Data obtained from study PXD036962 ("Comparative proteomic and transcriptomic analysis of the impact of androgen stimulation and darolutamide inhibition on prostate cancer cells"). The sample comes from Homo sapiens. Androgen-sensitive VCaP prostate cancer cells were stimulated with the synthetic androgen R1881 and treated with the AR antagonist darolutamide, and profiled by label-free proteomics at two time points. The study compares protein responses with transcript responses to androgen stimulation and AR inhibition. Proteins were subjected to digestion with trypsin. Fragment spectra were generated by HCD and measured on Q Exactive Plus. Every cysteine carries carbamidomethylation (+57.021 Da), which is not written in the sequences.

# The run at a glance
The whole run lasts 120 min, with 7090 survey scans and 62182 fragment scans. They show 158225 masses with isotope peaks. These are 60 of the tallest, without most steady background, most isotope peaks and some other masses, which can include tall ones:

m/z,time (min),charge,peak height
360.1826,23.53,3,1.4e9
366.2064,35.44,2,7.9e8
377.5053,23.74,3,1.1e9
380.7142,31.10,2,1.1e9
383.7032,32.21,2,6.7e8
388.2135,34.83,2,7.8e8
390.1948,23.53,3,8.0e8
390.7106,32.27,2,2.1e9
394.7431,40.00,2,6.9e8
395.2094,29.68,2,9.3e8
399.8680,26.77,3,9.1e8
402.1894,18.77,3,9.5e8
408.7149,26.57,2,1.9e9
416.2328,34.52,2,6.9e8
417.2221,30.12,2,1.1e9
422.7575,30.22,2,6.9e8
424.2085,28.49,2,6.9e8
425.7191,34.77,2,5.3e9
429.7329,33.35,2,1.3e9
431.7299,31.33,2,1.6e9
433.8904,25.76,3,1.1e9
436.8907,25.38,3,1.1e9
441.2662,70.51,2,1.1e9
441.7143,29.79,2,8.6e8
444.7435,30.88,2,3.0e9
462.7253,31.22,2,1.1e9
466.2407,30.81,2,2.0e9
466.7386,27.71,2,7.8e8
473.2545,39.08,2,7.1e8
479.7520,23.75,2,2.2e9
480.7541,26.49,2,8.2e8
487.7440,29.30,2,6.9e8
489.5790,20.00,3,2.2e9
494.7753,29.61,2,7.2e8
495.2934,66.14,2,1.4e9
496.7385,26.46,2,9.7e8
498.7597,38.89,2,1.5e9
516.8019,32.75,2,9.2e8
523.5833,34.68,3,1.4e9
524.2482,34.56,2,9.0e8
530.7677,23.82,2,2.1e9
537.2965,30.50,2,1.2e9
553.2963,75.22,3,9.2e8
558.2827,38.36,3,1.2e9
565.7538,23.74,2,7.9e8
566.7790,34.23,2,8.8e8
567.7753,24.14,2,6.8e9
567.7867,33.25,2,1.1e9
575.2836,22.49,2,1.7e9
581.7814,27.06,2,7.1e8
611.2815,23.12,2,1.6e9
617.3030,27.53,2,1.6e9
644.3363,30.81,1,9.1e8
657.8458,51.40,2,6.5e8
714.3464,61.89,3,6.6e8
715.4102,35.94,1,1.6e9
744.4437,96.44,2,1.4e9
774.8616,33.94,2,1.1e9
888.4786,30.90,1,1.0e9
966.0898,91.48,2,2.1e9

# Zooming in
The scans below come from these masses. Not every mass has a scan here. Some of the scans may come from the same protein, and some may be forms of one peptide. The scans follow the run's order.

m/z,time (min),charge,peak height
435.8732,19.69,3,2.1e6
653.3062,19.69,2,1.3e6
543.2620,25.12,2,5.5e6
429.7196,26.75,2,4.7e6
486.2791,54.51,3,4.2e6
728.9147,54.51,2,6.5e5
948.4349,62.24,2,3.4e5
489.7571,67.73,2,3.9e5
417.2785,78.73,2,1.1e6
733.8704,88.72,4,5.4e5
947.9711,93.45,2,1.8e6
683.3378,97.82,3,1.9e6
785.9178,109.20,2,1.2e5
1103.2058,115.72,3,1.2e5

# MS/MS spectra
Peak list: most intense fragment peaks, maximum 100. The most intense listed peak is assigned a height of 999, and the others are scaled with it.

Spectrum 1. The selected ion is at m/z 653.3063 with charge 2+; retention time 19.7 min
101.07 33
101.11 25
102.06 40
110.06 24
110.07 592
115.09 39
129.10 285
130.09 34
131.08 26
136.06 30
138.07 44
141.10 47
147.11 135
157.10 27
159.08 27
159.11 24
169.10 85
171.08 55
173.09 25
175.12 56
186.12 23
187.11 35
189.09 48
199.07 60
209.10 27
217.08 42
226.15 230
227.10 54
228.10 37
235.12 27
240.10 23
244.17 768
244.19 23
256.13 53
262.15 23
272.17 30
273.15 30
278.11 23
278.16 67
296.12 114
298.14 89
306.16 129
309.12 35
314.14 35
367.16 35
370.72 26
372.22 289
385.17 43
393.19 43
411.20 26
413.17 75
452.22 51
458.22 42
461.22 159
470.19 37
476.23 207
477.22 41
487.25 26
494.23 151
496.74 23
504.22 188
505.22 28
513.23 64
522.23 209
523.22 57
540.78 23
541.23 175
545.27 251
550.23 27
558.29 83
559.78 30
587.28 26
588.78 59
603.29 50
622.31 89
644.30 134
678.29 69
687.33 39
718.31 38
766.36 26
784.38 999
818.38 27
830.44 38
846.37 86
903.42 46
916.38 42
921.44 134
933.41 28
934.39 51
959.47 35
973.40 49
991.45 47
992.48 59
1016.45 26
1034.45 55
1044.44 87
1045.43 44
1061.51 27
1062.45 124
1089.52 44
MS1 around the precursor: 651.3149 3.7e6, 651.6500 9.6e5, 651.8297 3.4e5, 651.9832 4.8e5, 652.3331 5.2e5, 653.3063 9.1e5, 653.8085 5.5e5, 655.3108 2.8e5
Fragment matches: y1 +K 147.11; y2 +P 244.17; y4 +GA 372.22; y5 +D 487.25; y6 +A 558.29; y7 +E 687.33; y8 +P 784.38; y9 +H 921.44; y9(2+) 461.22; y10 +A 992.48; y10(2+) 496.74; y11 +P 1089.52; y11(2+) 545.27; y12(2+) +S 588.78; b2 +ES 217.08; b3 +P 314.14; b4 +A 385.17; b5 +H 522.23; b9 934.39; b11 +GA 1062.45; y1-H2O 129.10; y1-NH3 130.09; y2-H2O 226.15; y8-H2O 766.36; y9-H2O 903.42; y9-H2O(2+) 452.22; b2-H2O 199.07; b3-H2O 296.12; b4-H2O 367.16; b5-H2O 504.22; b9-H2O 916.38; b10-H2O 973.40; b11-H2O 1044.44; a1 102.06; a2 189.09; a5 494.23; a11 1034.45; p-H2O(2+) 644.30; internal PA-CO 141.10; internal PA 169.10; internal AH 209.10; internal PE 227.10; internal HP 235.12; internal SPA 256.13; internal PEA 298.14; internal PAH 306.16; internal SPAH 393.19; internal PEAD 413.17; internal PEADG 470.19; internal PEADGA 541.23; internal PAHPEA 603.29; Imm-K 101.11; Imm-H 110.07
Plausible peptides:
#1 ESPAHPEADGAPK - 99%
From: A-kinase anchor protein 17A (AKAP17A, Q02040)

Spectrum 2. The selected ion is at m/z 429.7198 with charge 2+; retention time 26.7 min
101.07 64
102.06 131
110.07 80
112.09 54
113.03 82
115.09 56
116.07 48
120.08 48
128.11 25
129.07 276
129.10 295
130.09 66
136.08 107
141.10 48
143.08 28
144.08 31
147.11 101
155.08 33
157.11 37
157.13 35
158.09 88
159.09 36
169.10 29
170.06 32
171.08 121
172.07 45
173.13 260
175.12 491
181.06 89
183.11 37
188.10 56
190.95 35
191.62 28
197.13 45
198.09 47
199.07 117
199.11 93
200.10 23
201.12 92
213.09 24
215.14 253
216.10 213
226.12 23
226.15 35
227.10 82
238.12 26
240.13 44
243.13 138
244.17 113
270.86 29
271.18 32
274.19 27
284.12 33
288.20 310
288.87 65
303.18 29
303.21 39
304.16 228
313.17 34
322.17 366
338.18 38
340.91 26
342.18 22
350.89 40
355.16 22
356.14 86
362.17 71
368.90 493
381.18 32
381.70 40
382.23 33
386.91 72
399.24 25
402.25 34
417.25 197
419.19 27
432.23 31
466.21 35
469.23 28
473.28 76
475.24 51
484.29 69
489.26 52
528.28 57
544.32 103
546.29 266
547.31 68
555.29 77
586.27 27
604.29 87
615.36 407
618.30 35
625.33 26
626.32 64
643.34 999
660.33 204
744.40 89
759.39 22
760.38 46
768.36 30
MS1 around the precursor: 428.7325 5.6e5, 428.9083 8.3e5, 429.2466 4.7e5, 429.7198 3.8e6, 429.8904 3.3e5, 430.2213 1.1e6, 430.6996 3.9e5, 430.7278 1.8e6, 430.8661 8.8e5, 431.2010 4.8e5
Fragment matches: y1 +R 175.12; y2 +L 288.20; y3 +E 417.25; y4 +E 546.29; y5 +P 643.34; y5(2+) 322.17; b2 +TN 216.10; y1-H2O 157.11; y1-NH3 158.09; y2-NH3 271.18; y3-H2O 399.24; y4-H2O 528.28; y5-H2O 625.33; y5-NH3 626.32; y5-H2O(2+) 313.17; b2-H2O 198.09; b2-NH3 199.07; a2 188.10; internal PEE 356.14; internal PEEL 469.23; Imm-E 102.06; Imm-R-NH3 112.09
Plausible peptides:
#1 TNPEELR - 99%
From: TELO2-interacting protein 1 homolog (TTI1, O43156)
Likely interfering peptide: LEAAAQVR/2 at m/z 429.25, with b2 243.13; y2 274.19; y3 402.25; y4 473.28; y5 544.32; y6 615.36; y7 744.40

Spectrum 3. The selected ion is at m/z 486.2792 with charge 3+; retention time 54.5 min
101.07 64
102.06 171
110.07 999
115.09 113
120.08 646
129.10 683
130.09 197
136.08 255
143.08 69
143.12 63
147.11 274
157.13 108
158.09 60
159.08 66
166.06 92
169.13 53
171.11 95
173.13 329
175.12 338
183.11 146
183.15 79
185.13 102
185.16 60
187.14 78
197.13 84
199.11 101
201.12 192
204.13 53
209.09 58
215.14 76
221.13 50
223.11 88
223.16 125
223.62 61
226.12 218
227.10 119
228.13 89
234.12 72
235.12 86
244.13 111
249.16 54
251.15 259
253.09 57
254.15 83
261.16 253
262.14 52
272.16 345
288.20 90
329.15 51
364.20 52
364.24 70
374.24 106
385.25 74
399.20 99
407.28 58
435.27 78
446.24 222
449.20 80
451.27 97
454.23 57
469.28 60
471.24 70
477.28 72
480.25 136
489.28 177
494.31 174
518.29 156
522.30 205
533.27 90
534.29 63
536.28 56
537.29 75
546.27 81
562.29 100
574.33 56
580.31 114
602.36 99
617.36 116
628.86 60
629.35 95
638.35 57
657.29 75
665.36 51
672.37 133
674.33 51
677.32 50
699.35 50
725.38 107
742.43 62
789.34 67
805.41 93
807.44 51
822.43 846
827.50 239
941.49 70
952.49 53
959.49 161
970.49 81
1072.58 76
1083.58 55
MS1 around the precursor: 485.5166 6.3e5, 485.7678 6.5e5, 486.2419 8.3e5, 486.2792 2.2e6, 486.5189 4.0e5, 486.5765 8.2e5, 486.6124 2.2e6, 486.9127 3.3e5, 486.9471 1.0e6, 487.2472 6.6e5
Fragment matches: y1 +K 147.11; y2 +N 261.16; y3 +L 374.24; y5 +TY 638.35; y6 +S 725.38; y7 +P 822.43; y8 +H 959.49; y8(2+) 480.25; y9 +L 1072.58; y11(2+) +AI 628.86; y12(2+) +S 672.37; b2 +IS 201.12; b3 +A 272.16; b4 +I 385.25; b10 1083.58; y1-H2O 129.10; y1-NH3 130.09; y2-NH3 244.13; y7-NH3 805.41; y8-H2O 941.49; y8-H2O(2+) 471.24; b2-H2O 183.11; b3-H2O 254.15; a2 173.13; internal ILH 364.24; internal AILH 435.27; internal PSTY 449.20; internal PSTYL 562.29; Imm-H 110.07; Imm-Y 136.08
Plausible peptides:
#1 ISAILHPSTYLNK - 99%
From: WD repeat-containing protein 36 (WDR36, Q8NI36)
Likely interfering peptide: IHQHILPQGQGMLSGIGR/4 at m/z 486.27, with y1 175.12; b2 251.15; y5 489.28; y6 602.36; b5 629.35; b6 742.43

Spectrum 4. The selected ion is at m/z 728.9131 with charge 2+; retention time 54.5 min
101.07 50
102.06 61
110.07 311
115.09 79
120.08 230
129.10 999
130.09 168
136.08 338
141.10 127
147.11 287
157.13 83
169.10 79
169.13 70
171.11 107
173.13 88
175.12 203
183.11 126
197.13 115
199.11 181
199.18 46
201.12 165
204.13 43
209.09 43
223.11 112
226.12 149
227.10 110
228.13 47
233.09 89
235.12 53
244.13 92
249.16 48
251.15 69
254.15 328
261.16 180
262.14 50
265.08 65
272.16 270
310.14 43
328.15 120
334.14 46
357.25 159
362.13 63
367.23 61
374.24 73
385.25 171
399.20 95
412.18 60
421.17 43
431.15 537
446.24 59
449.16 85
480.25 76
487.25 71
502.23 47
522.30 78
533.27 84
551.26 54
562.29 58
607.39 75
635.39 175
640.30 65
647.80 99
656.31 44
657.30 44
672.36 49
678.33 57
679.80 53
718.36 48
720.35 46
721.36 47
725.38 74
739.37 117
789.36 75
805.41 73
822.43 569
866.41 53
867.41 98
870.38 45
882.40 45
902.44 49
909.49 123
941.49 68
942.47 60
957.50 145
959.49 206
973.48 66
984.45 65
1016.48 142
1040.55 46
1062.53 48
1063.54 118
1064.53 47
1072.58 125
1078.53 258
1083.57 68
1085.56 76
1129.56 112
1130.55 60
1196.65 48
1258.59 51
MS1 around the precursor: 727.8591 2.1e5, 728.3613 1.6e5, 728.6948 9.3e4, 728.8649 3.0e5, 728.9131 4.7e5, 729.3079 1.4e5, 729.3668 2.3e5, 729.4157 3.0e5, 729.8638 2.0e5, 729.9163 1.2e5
The same neutral mass as scan 3, in a different charge state and at about the same time. Shared peaks include that scan's y2, y3, y6, y7, y8, y8(2+), y9 and y12(2+).
Fragment matches: y1 +K 147.11; y2 +N 261.16; y3 +L 374.24; y6 +STY 725.38; y7 +P 822.43; y8 +H 959.49; y8(2+) 480.25; y9 +L 1072.58; y12(2+) +SAI 672.36; b2 +IS 201.12; b3 +A 272.16; b4 +I 385.25; b6 +LH 635.39; b10 1083.57; b11 +L 1196.65; y1-H2O 129.10; y1-NH3 130.09; y2-NH3 244.13; y7-NH3 805.41; y8-H2O 941.49; y8-NH3 942.47; b2-H2O 183.11; b3-H2O 254.15; b4-H2O 367.23; a2 173.13; a4 357.25; a6 607.39; internal PSTYL 562.29; Imm-H 110.07; Imm-Y 136.08
Plausible peptides:
#1 ISAILHPSTYLNK - 99%
From: WD repeat-containing protein 36 (WDR36, Q8NI36)

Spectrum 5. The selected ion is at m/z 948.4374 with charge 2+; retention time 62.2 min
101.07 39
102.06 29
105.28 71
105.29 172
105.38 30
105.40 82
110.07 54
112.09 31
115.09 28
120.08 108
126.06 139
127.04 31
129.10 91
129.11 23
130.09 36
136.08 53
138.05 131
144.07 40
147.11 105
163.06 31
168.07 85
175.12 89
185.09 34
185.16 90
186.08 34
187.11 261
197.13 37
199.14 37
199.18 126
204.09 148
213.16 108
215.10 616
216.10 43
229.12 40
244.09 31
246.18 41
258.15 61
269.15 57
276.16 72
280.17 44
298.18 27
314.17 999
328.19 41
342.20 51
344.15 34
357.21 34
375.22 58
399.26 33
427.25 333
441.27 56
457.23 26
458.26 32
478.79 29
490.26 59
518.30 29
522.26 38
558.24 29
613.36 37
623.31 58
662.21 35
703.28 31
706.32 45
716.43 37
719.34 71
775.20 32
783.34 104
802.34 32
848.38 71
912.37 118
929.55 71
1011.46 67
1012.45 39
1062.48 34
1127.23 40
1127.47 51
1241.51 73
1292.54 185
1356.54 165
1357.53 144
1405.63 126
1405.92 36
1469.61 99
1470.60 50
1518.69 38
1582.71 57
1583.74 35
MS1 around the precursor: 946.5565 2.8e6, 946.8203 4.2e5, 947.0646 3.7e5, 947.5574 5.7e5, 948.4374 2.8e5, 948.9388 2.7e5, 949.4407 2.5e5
Fragment matches: y1 +K 147.11; y2 +E 276.16; y3 +V 375.22; y4 +M[+15.9949] 522.26; y5 +T 623.31; y6 +C 783.34; y7 +E 912.37; y8 +V 1011.46; y10 +DD 1241.51; y11 +D 1356.54; y12 +I 1469.61; y13 +L 1582.71; b2 +DV 215.10; b3 +V 314.17; b4 +L 427.25; y1-H2O 129.10; y1-NH3 130.09; y2-H2O 258.15; y3-H2O 357.21; y4-CH4SO 458.26; y6-CH4SO 719.34; y7-CH4SO 848.38; y9-CH4SO 1062.48; y11-CH4SO 1292.54; y13-CH4SO 1518.69; a2 187.11; a4 399.26; internal VL-CO 185.16; internal VV 199.14; internal VL 213.16; internal ID 229.12; internal LID 342.20; internal IDD 344.15; internal VLID 441.27; internal LIDD 457.23; Imm-E 102.06
Plausible peptides:
#1 DVVLIDDDVECTM[+15.9949]VEK - 99%
From: Protein kinase C delta type (PRKCD, Q05655)

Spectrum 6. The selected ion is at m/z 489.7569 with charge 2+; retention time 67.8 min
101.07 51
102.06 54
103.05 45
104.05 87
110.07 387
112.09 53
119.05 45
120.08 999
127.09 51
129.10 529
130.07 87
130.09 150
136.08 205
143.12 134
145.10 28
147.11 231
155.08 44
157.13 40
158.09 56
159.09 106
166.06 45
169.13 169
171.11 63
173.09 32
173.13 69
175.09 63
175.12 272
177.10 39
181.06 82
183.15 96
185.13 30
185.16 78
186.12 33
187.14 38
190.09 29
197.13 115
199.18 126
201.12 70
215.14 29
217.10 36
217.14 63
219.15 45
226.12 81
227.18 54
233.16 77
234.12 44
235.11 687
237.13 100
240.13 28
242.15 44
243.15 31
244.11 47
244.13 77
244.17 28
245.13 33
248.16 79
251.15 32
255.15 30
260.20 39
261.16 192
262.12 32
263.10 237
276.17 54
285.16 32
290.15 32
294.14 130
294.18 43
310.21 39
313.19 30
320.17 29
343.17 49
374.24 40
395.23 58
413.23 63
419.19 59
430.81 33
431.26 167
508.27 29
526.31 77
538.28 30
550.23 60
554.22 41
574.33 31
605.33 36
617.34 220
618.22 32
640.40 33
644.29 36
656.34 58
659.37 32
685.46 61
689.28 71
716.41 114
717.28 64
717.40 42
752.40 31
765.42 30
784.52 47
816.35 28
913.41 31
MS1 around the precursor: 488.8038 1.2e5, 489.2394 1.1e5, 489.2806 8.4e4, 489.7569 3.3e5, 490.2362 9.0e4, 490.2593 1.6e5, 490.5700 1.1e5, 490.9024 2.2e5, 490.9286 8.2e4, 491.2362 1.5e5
Fragment matches: y1 +K 147.11; y2 +N 261.16; y3 +L 374.24; y4 +G 431.26; y5 +W 617.34; y6 +V 716.41; b2 +DF 263.10; y1-H2O 129.10; y1-NH3 130.09; y2-H2O 243.15; y2-NH3 244.13; a2 235.11; internal GLN 285.16; internal VWG 343.17; Imm-F 120.08; Imm-W 159.09
Plausible peptides:
#1 DFVWGLNK - 99%
From: Protein kinase C delta type (PRKCD, Q05655)

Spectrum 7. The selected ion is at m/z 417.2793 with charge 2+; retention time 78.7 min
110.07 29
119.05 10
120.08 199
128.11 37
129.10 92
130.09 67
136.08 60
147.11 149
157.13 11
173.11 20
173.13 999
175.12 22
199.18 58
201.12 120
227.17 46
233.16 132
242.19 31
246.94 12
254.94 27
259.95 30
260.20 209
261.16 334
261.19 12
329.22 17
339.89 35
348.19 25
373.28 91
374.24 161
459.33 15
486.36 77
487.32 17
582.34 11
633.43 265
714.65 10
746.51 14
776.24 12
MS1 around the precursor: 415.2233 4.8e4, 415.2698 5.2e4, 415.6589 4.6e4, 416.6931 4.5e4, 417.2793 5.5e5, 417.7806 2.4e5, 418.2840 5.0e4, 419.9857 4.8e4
Fragment matches: y1 +K 147.11; y2 +I 260.20; y3 +I 373.28; y4 +L 486.36; y5 +F 633.43; y6 +L 746.51; b2 +SL 201.12; b3 +F 348.19; y1-H2O 129.10; y1-NH3 130.09; y2-H2O 242.19; a2 173.13; internal LI-CO 199.18; internal LI 227.17; internal LF-CO 233.16; internal LF 261.16; internal LFL 374.24; Imm-F 120.08
Plausible peptides:
#1 SLFLIIK - 95%
From: Proteasome activator complex subunit 4 (PSME4, Q14997) (or a close relative)

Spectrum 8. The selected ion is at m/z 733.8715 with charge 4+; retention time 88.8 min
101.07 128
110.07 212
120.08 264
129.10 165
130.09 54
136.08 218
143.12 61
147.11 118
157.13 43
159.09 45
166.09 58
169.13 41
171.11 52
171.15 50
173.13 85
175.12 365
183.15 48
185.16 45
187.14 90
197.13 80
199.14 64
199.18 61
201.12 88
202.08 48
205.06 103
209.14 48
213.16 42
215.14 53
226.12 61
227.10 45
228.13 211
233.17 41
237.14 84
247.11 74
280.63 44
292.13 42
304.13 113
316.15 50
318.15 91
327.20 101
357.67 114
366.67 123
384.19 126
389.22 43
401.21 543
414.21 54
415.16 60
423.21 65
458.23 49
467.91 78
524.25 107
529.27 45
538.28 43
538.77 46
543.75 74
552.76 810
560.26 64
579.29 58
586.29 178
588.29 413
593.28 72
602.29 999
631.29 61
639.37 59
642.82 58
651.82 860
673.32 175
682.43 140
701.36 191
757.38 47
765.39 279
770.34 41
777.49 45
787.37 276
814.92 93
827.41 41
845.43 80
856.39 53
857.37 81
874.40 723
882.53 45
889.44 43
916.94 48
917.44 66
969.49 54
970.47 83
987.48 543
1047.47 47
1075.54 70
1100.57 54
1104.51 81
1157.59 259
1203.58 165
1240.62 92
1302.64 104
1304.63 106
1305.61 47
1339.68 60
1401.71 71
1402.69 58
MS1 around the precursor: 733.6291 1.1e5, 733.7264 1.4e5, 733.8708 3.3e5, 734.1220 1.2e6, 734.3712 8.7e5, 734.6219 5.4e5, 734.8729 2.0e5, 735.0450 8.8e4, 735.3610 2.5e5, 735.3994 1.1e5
Fragment matches: y1 +R 175.12; y3 +PE 401.21; y4 +Q 529.27; y5 +G 586.29; y6 +S 673.32; y7 +N 787.37; y8 +S 874.40; y9 +L 987.48; y10 +L 1100.57; y11 +G 1157.59; y12 +M[+15.9949] 1304.63; b2 +HV 237.14; b5 +DAH 560.26; b5(2+) 280.63; b6 +A 631.29; b6(2+) 316.15; b7(2+) +T 366.67; b8 +L 845.43; b8(2+) 423.21; b10(2+) +SD 524.25; b11 +G 1104.51; b11(2+) 552.76; b12 +V 1203.58; b12(2+) 602.29; b13 +V 1302.64; b13(2+) 651.82; b14 +V 1401.71; b14(2+) 701.36; b14(3+) 467.91; b15(2+) +Q 765.39; b16(2+) +V 814.92; b18(2+) +M[+15.9949]G 916.94; y3-NH3 384.19; y7-NH3 770.34; y8-H2O 856.39; y8-NH3 857.37; y12-CH4SO 1240.62; y14-H2O(2+) 757.38; b7-H2O(2+) 357.67; b8-H2O 827.41; b8-H2O(2+) 414.21; b11-H2O(2+) 543.75; b12-H2O(2+) 593.28; b13-H2O(2+) 642.82; a2 209.14; internal GL-CO 143.12; internal GL 171.11; internal VV-CO 171.15; internal LS-CO 173.13; internal TL-CO 187.14; internal TL-H2O 197.13; internal VV 199.14; internal LS 201.12; internal SN 202.08; internal M[+15.9949]G 205.06; internal TL 215.14; internal QP 226.12; internal PE 227.10; internal VQ 228.13; internal VM[+15.9949] 247.11; internal VM[+15.9949]G 304.13; internal M[+15.9949]GL 318.15; internal VVQ 327.20; Imm-Q 101.07; Imm-H 110.07; b18(2+) M+1 917.44
Plausible peptides:
#1 HVDAHATLSDGVVVQVM[+15.9949]GLLSNSGQPER - 99%
From: Ras GTPase-activating protein-binding protein 2 (G3BP2, Q9UN86)

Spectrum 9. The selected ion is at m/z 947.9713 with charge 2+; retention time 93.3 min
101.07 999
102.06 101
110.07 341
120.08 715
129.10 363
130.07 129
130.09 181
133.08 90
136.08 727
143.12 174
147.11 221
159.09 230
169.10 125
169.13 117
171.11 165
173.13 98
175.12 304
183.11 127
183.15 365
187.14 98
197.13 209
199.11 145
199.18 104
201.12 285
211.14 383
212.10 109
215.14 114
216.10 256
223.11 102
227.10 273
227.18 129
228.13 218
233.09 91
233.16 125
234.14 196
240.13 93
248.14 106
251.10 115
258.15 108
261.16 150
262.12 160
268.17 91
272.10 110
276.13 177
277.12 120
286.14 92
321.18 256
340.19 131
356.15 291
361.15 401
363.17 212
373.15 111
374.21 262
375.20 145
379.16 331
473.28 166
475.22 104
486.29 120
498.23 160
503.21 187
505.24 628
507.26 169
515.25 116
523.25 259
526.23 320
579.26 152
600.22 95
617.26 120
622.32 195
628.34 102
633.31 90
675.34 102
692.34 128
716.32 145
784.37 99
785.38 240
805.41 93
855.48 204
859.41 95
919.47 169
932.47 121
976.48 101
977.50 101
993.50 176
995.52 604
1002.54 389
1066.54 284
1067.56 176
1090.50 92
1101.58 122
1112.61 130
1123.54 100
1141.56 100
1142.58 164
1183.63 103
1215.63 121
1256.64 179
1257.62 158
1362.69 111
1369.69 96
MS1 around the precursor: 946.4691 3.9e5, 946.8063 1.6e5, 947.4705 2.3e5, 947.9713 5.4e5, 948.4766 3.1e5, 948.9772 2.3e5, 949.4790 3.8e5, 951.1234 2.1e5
Fragment matches: y1 +R 175.12; y4 +QEM[+15.9949] 579.26; y5 +I 692.34; y6 +L 805.41; y7 +N 919.47; y8 +F 1066.54; b2 +IP 211.14; b3 +E 340.19; b8 976.48; y5-CH4SO 628.34; y8-CH4SO 1002.54; a2 183.15; Imm-Q 101.07; Imm-E 102.06; Imm-F 120.08
Plausible peptides:
#1 IPEEFNVFNLIQEM[+15.9949]R - 90%
From: Tyrosine-protein phosphatase non-receptor type 12 (PTPN12, Q05209)

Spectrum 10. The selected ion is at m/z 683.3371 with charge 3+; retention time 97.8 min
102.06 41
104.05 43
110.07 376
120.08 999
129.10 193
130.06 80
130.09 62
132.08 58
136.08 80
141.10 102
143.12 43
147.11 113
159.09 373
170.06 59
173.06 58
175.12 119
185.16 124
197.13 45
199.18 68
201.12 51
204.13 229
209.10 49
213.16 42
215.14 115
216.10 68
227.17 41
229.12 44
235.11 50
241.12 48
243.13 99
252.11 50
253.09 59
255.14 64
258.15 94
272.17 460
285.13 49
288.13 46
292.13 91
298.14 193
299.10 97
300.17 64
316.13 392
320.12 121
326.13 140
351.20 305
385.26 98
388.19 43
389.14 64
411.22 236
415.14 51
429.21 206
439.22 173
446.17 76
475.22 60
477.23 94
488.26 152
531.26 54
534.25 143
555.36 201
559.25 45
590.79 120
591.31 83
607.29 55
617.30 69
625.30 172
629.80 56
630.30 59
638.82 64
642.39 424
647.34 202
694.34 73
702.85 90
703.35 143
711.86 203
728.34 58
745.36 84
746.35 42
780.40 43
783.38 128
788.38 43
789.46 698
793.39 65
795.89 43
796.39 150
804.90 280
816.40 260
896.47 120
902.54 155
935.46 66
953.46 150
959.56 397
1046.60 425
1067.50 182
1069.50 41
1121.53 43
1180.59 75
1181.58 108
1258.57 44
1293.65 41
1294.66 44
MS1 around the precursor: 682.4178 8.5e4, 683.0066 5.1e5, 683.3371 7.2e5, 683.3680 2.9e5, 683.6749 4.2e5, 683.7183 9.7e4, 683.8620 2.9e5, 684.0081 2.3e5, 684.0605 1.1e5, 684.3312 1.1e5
Fragment matches: none
Plausible peptides: unknown

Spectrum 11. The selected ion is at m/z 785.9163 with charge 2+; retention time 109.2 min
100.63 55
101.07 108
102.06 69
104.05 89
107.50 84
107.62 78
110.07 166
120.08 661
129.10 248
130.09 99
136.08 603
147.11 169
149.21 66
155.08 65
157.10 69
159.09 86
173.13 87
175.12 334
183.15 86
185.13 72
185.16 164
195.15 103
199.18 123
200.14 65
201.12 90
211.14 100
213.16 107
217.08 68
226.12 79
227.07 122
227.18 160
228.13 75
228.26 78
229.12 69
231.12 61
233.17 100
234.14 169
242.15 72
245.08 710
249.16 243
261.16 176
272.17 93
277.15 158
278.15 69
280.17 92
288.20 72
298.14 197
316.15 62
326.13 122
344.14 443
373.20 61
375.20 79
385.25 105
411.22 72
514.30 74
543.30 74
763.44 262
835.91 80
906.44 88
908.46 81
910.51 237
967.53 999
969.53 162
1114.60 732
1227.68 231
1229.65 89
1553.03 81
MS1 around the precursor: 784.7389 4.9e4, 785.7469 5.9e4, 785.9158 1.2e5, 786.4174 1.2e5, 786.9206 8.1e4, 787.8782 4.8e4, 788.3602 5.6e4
Fragment matches: y1 +R 175.12; y2 +L 288.20; y6 763.44; y7 +F 910.51; y8 +G 967.53; y9 +F 1114.60; y10 +L 1227.68; b2 +ED 245.08; b3 +V 344.14; b2-H2O 227.07; b3-H2O 326.13; a1 102.06; a2 217.08; a3 316.15; internal VL-CO 185.16; internal LL-CO 199.18; internal VL 213.16; internal LL 227.18; internal LF-CO 233.17; internal LF 261.16; internal NFL 375.20; Imm-F 120.08
Plausible peptides:
#1 EDVLFGFTNFLLR - 99%
From: Protein furry homolog (FRY, Q5TBA9)

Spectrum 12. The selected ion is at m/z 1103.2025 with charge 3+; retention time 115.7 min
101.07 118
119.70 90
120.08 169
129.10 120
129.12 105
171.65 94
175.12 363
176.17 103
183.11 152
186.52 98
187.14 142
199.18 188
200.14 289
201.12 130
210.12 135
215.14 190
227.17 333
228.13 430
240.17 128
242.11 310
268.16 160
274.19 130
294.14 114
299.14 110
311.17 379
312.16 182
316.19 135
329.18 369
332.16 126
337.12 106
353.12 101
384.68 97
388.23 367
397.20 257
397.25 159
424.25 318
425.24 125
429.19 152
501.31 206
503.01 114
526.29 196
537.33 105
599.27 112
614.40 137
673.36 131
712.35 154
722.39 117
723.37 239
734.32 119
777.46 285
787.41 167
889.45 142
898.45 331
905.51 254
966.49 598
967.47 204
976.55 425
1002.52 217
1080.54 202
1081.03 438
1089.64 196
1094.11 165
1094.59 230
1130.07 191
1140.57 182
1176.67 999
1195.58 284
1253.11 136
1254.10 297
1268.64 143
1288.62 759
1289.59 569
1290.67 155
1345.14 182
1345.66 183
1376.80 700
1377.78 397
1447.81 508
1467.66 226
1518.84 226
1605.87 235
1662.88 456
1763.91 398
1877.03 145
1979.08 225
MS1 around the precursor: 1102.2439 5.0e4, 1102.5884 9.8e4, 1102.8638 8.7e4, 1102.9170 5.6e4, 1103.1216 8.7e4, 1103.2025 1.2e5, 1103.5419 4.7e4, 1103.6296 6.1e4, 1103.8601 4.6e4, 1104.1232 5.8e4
Fragment matches: y1 +R 175.12; y2 +V 274.19; y3 +N 388.23; y8 1002.52; y14(2+) 787.41; y17(2+) +NMI 966.49; y19(2+) +LD 1080.54; y20(2+) +V 1130.07; y21(2+) +M 1195.58; y22(2+) +D 1253.11; y23(2+) +A 1288.62; y24(2+) +I 1345.14; b3-H2O 242.11; b6-H2O 599.27; b7-H2O 712.35; internal IASG 329.18; internal DEIA 429.19; Imm-Q 101.07
Plausible peptides:
#1 ASTLDEIADMVLDNMIASGQLDESIRENVR as its M+2 isotope - 90%
From: Sodium bicarbonate cotransporter 3 (SLC4A7, Q9Y6M7)

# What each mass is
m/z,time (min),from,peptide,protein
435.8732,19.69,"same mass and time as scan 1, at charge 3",ESPAHPEADGAPK,AKAP17A
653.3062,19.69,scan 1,ESPAHPEADGAPK,AKAP17A
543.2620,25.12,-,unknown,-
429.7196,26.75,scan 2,TNPEELR,TTI1
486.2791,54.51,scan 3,ISAILHPSTYLNK,WDR36
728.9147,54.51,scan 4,ISAILHPSTYLNK,WDR36
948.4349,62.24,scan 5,DVVLIDDDVECTM[+15.9949]VEK,PRKCD
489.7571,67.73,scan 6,DFVWGLNK,PRKCD
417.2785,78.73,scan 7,SLFLIIK,PSME4 (or a close relative)
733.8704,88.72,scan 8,HVDAHATLSDGVVVQVM[+15.9949]GLLSNSGQPER,G3BP2
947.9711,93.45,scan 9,IPEEFNVFNLIQEM[+15.9949]R,PTPN12
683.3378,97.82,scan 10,unknown,-
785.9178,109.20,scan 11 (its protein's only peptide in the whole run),EDVLFGFTNFLLR,FRY (rests on one peptide)
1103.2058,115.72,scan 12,ASTLDEIADMVLDNMIASGQLDESIRENVR as its M+2 isotope,SLC4A7

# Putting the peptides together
- Scans 5 and 6: 2 peptides of Protein kinase C delta type (PRKCD, Q05655). These scans cover residues 177-184 and 383-398 of its 676 residues.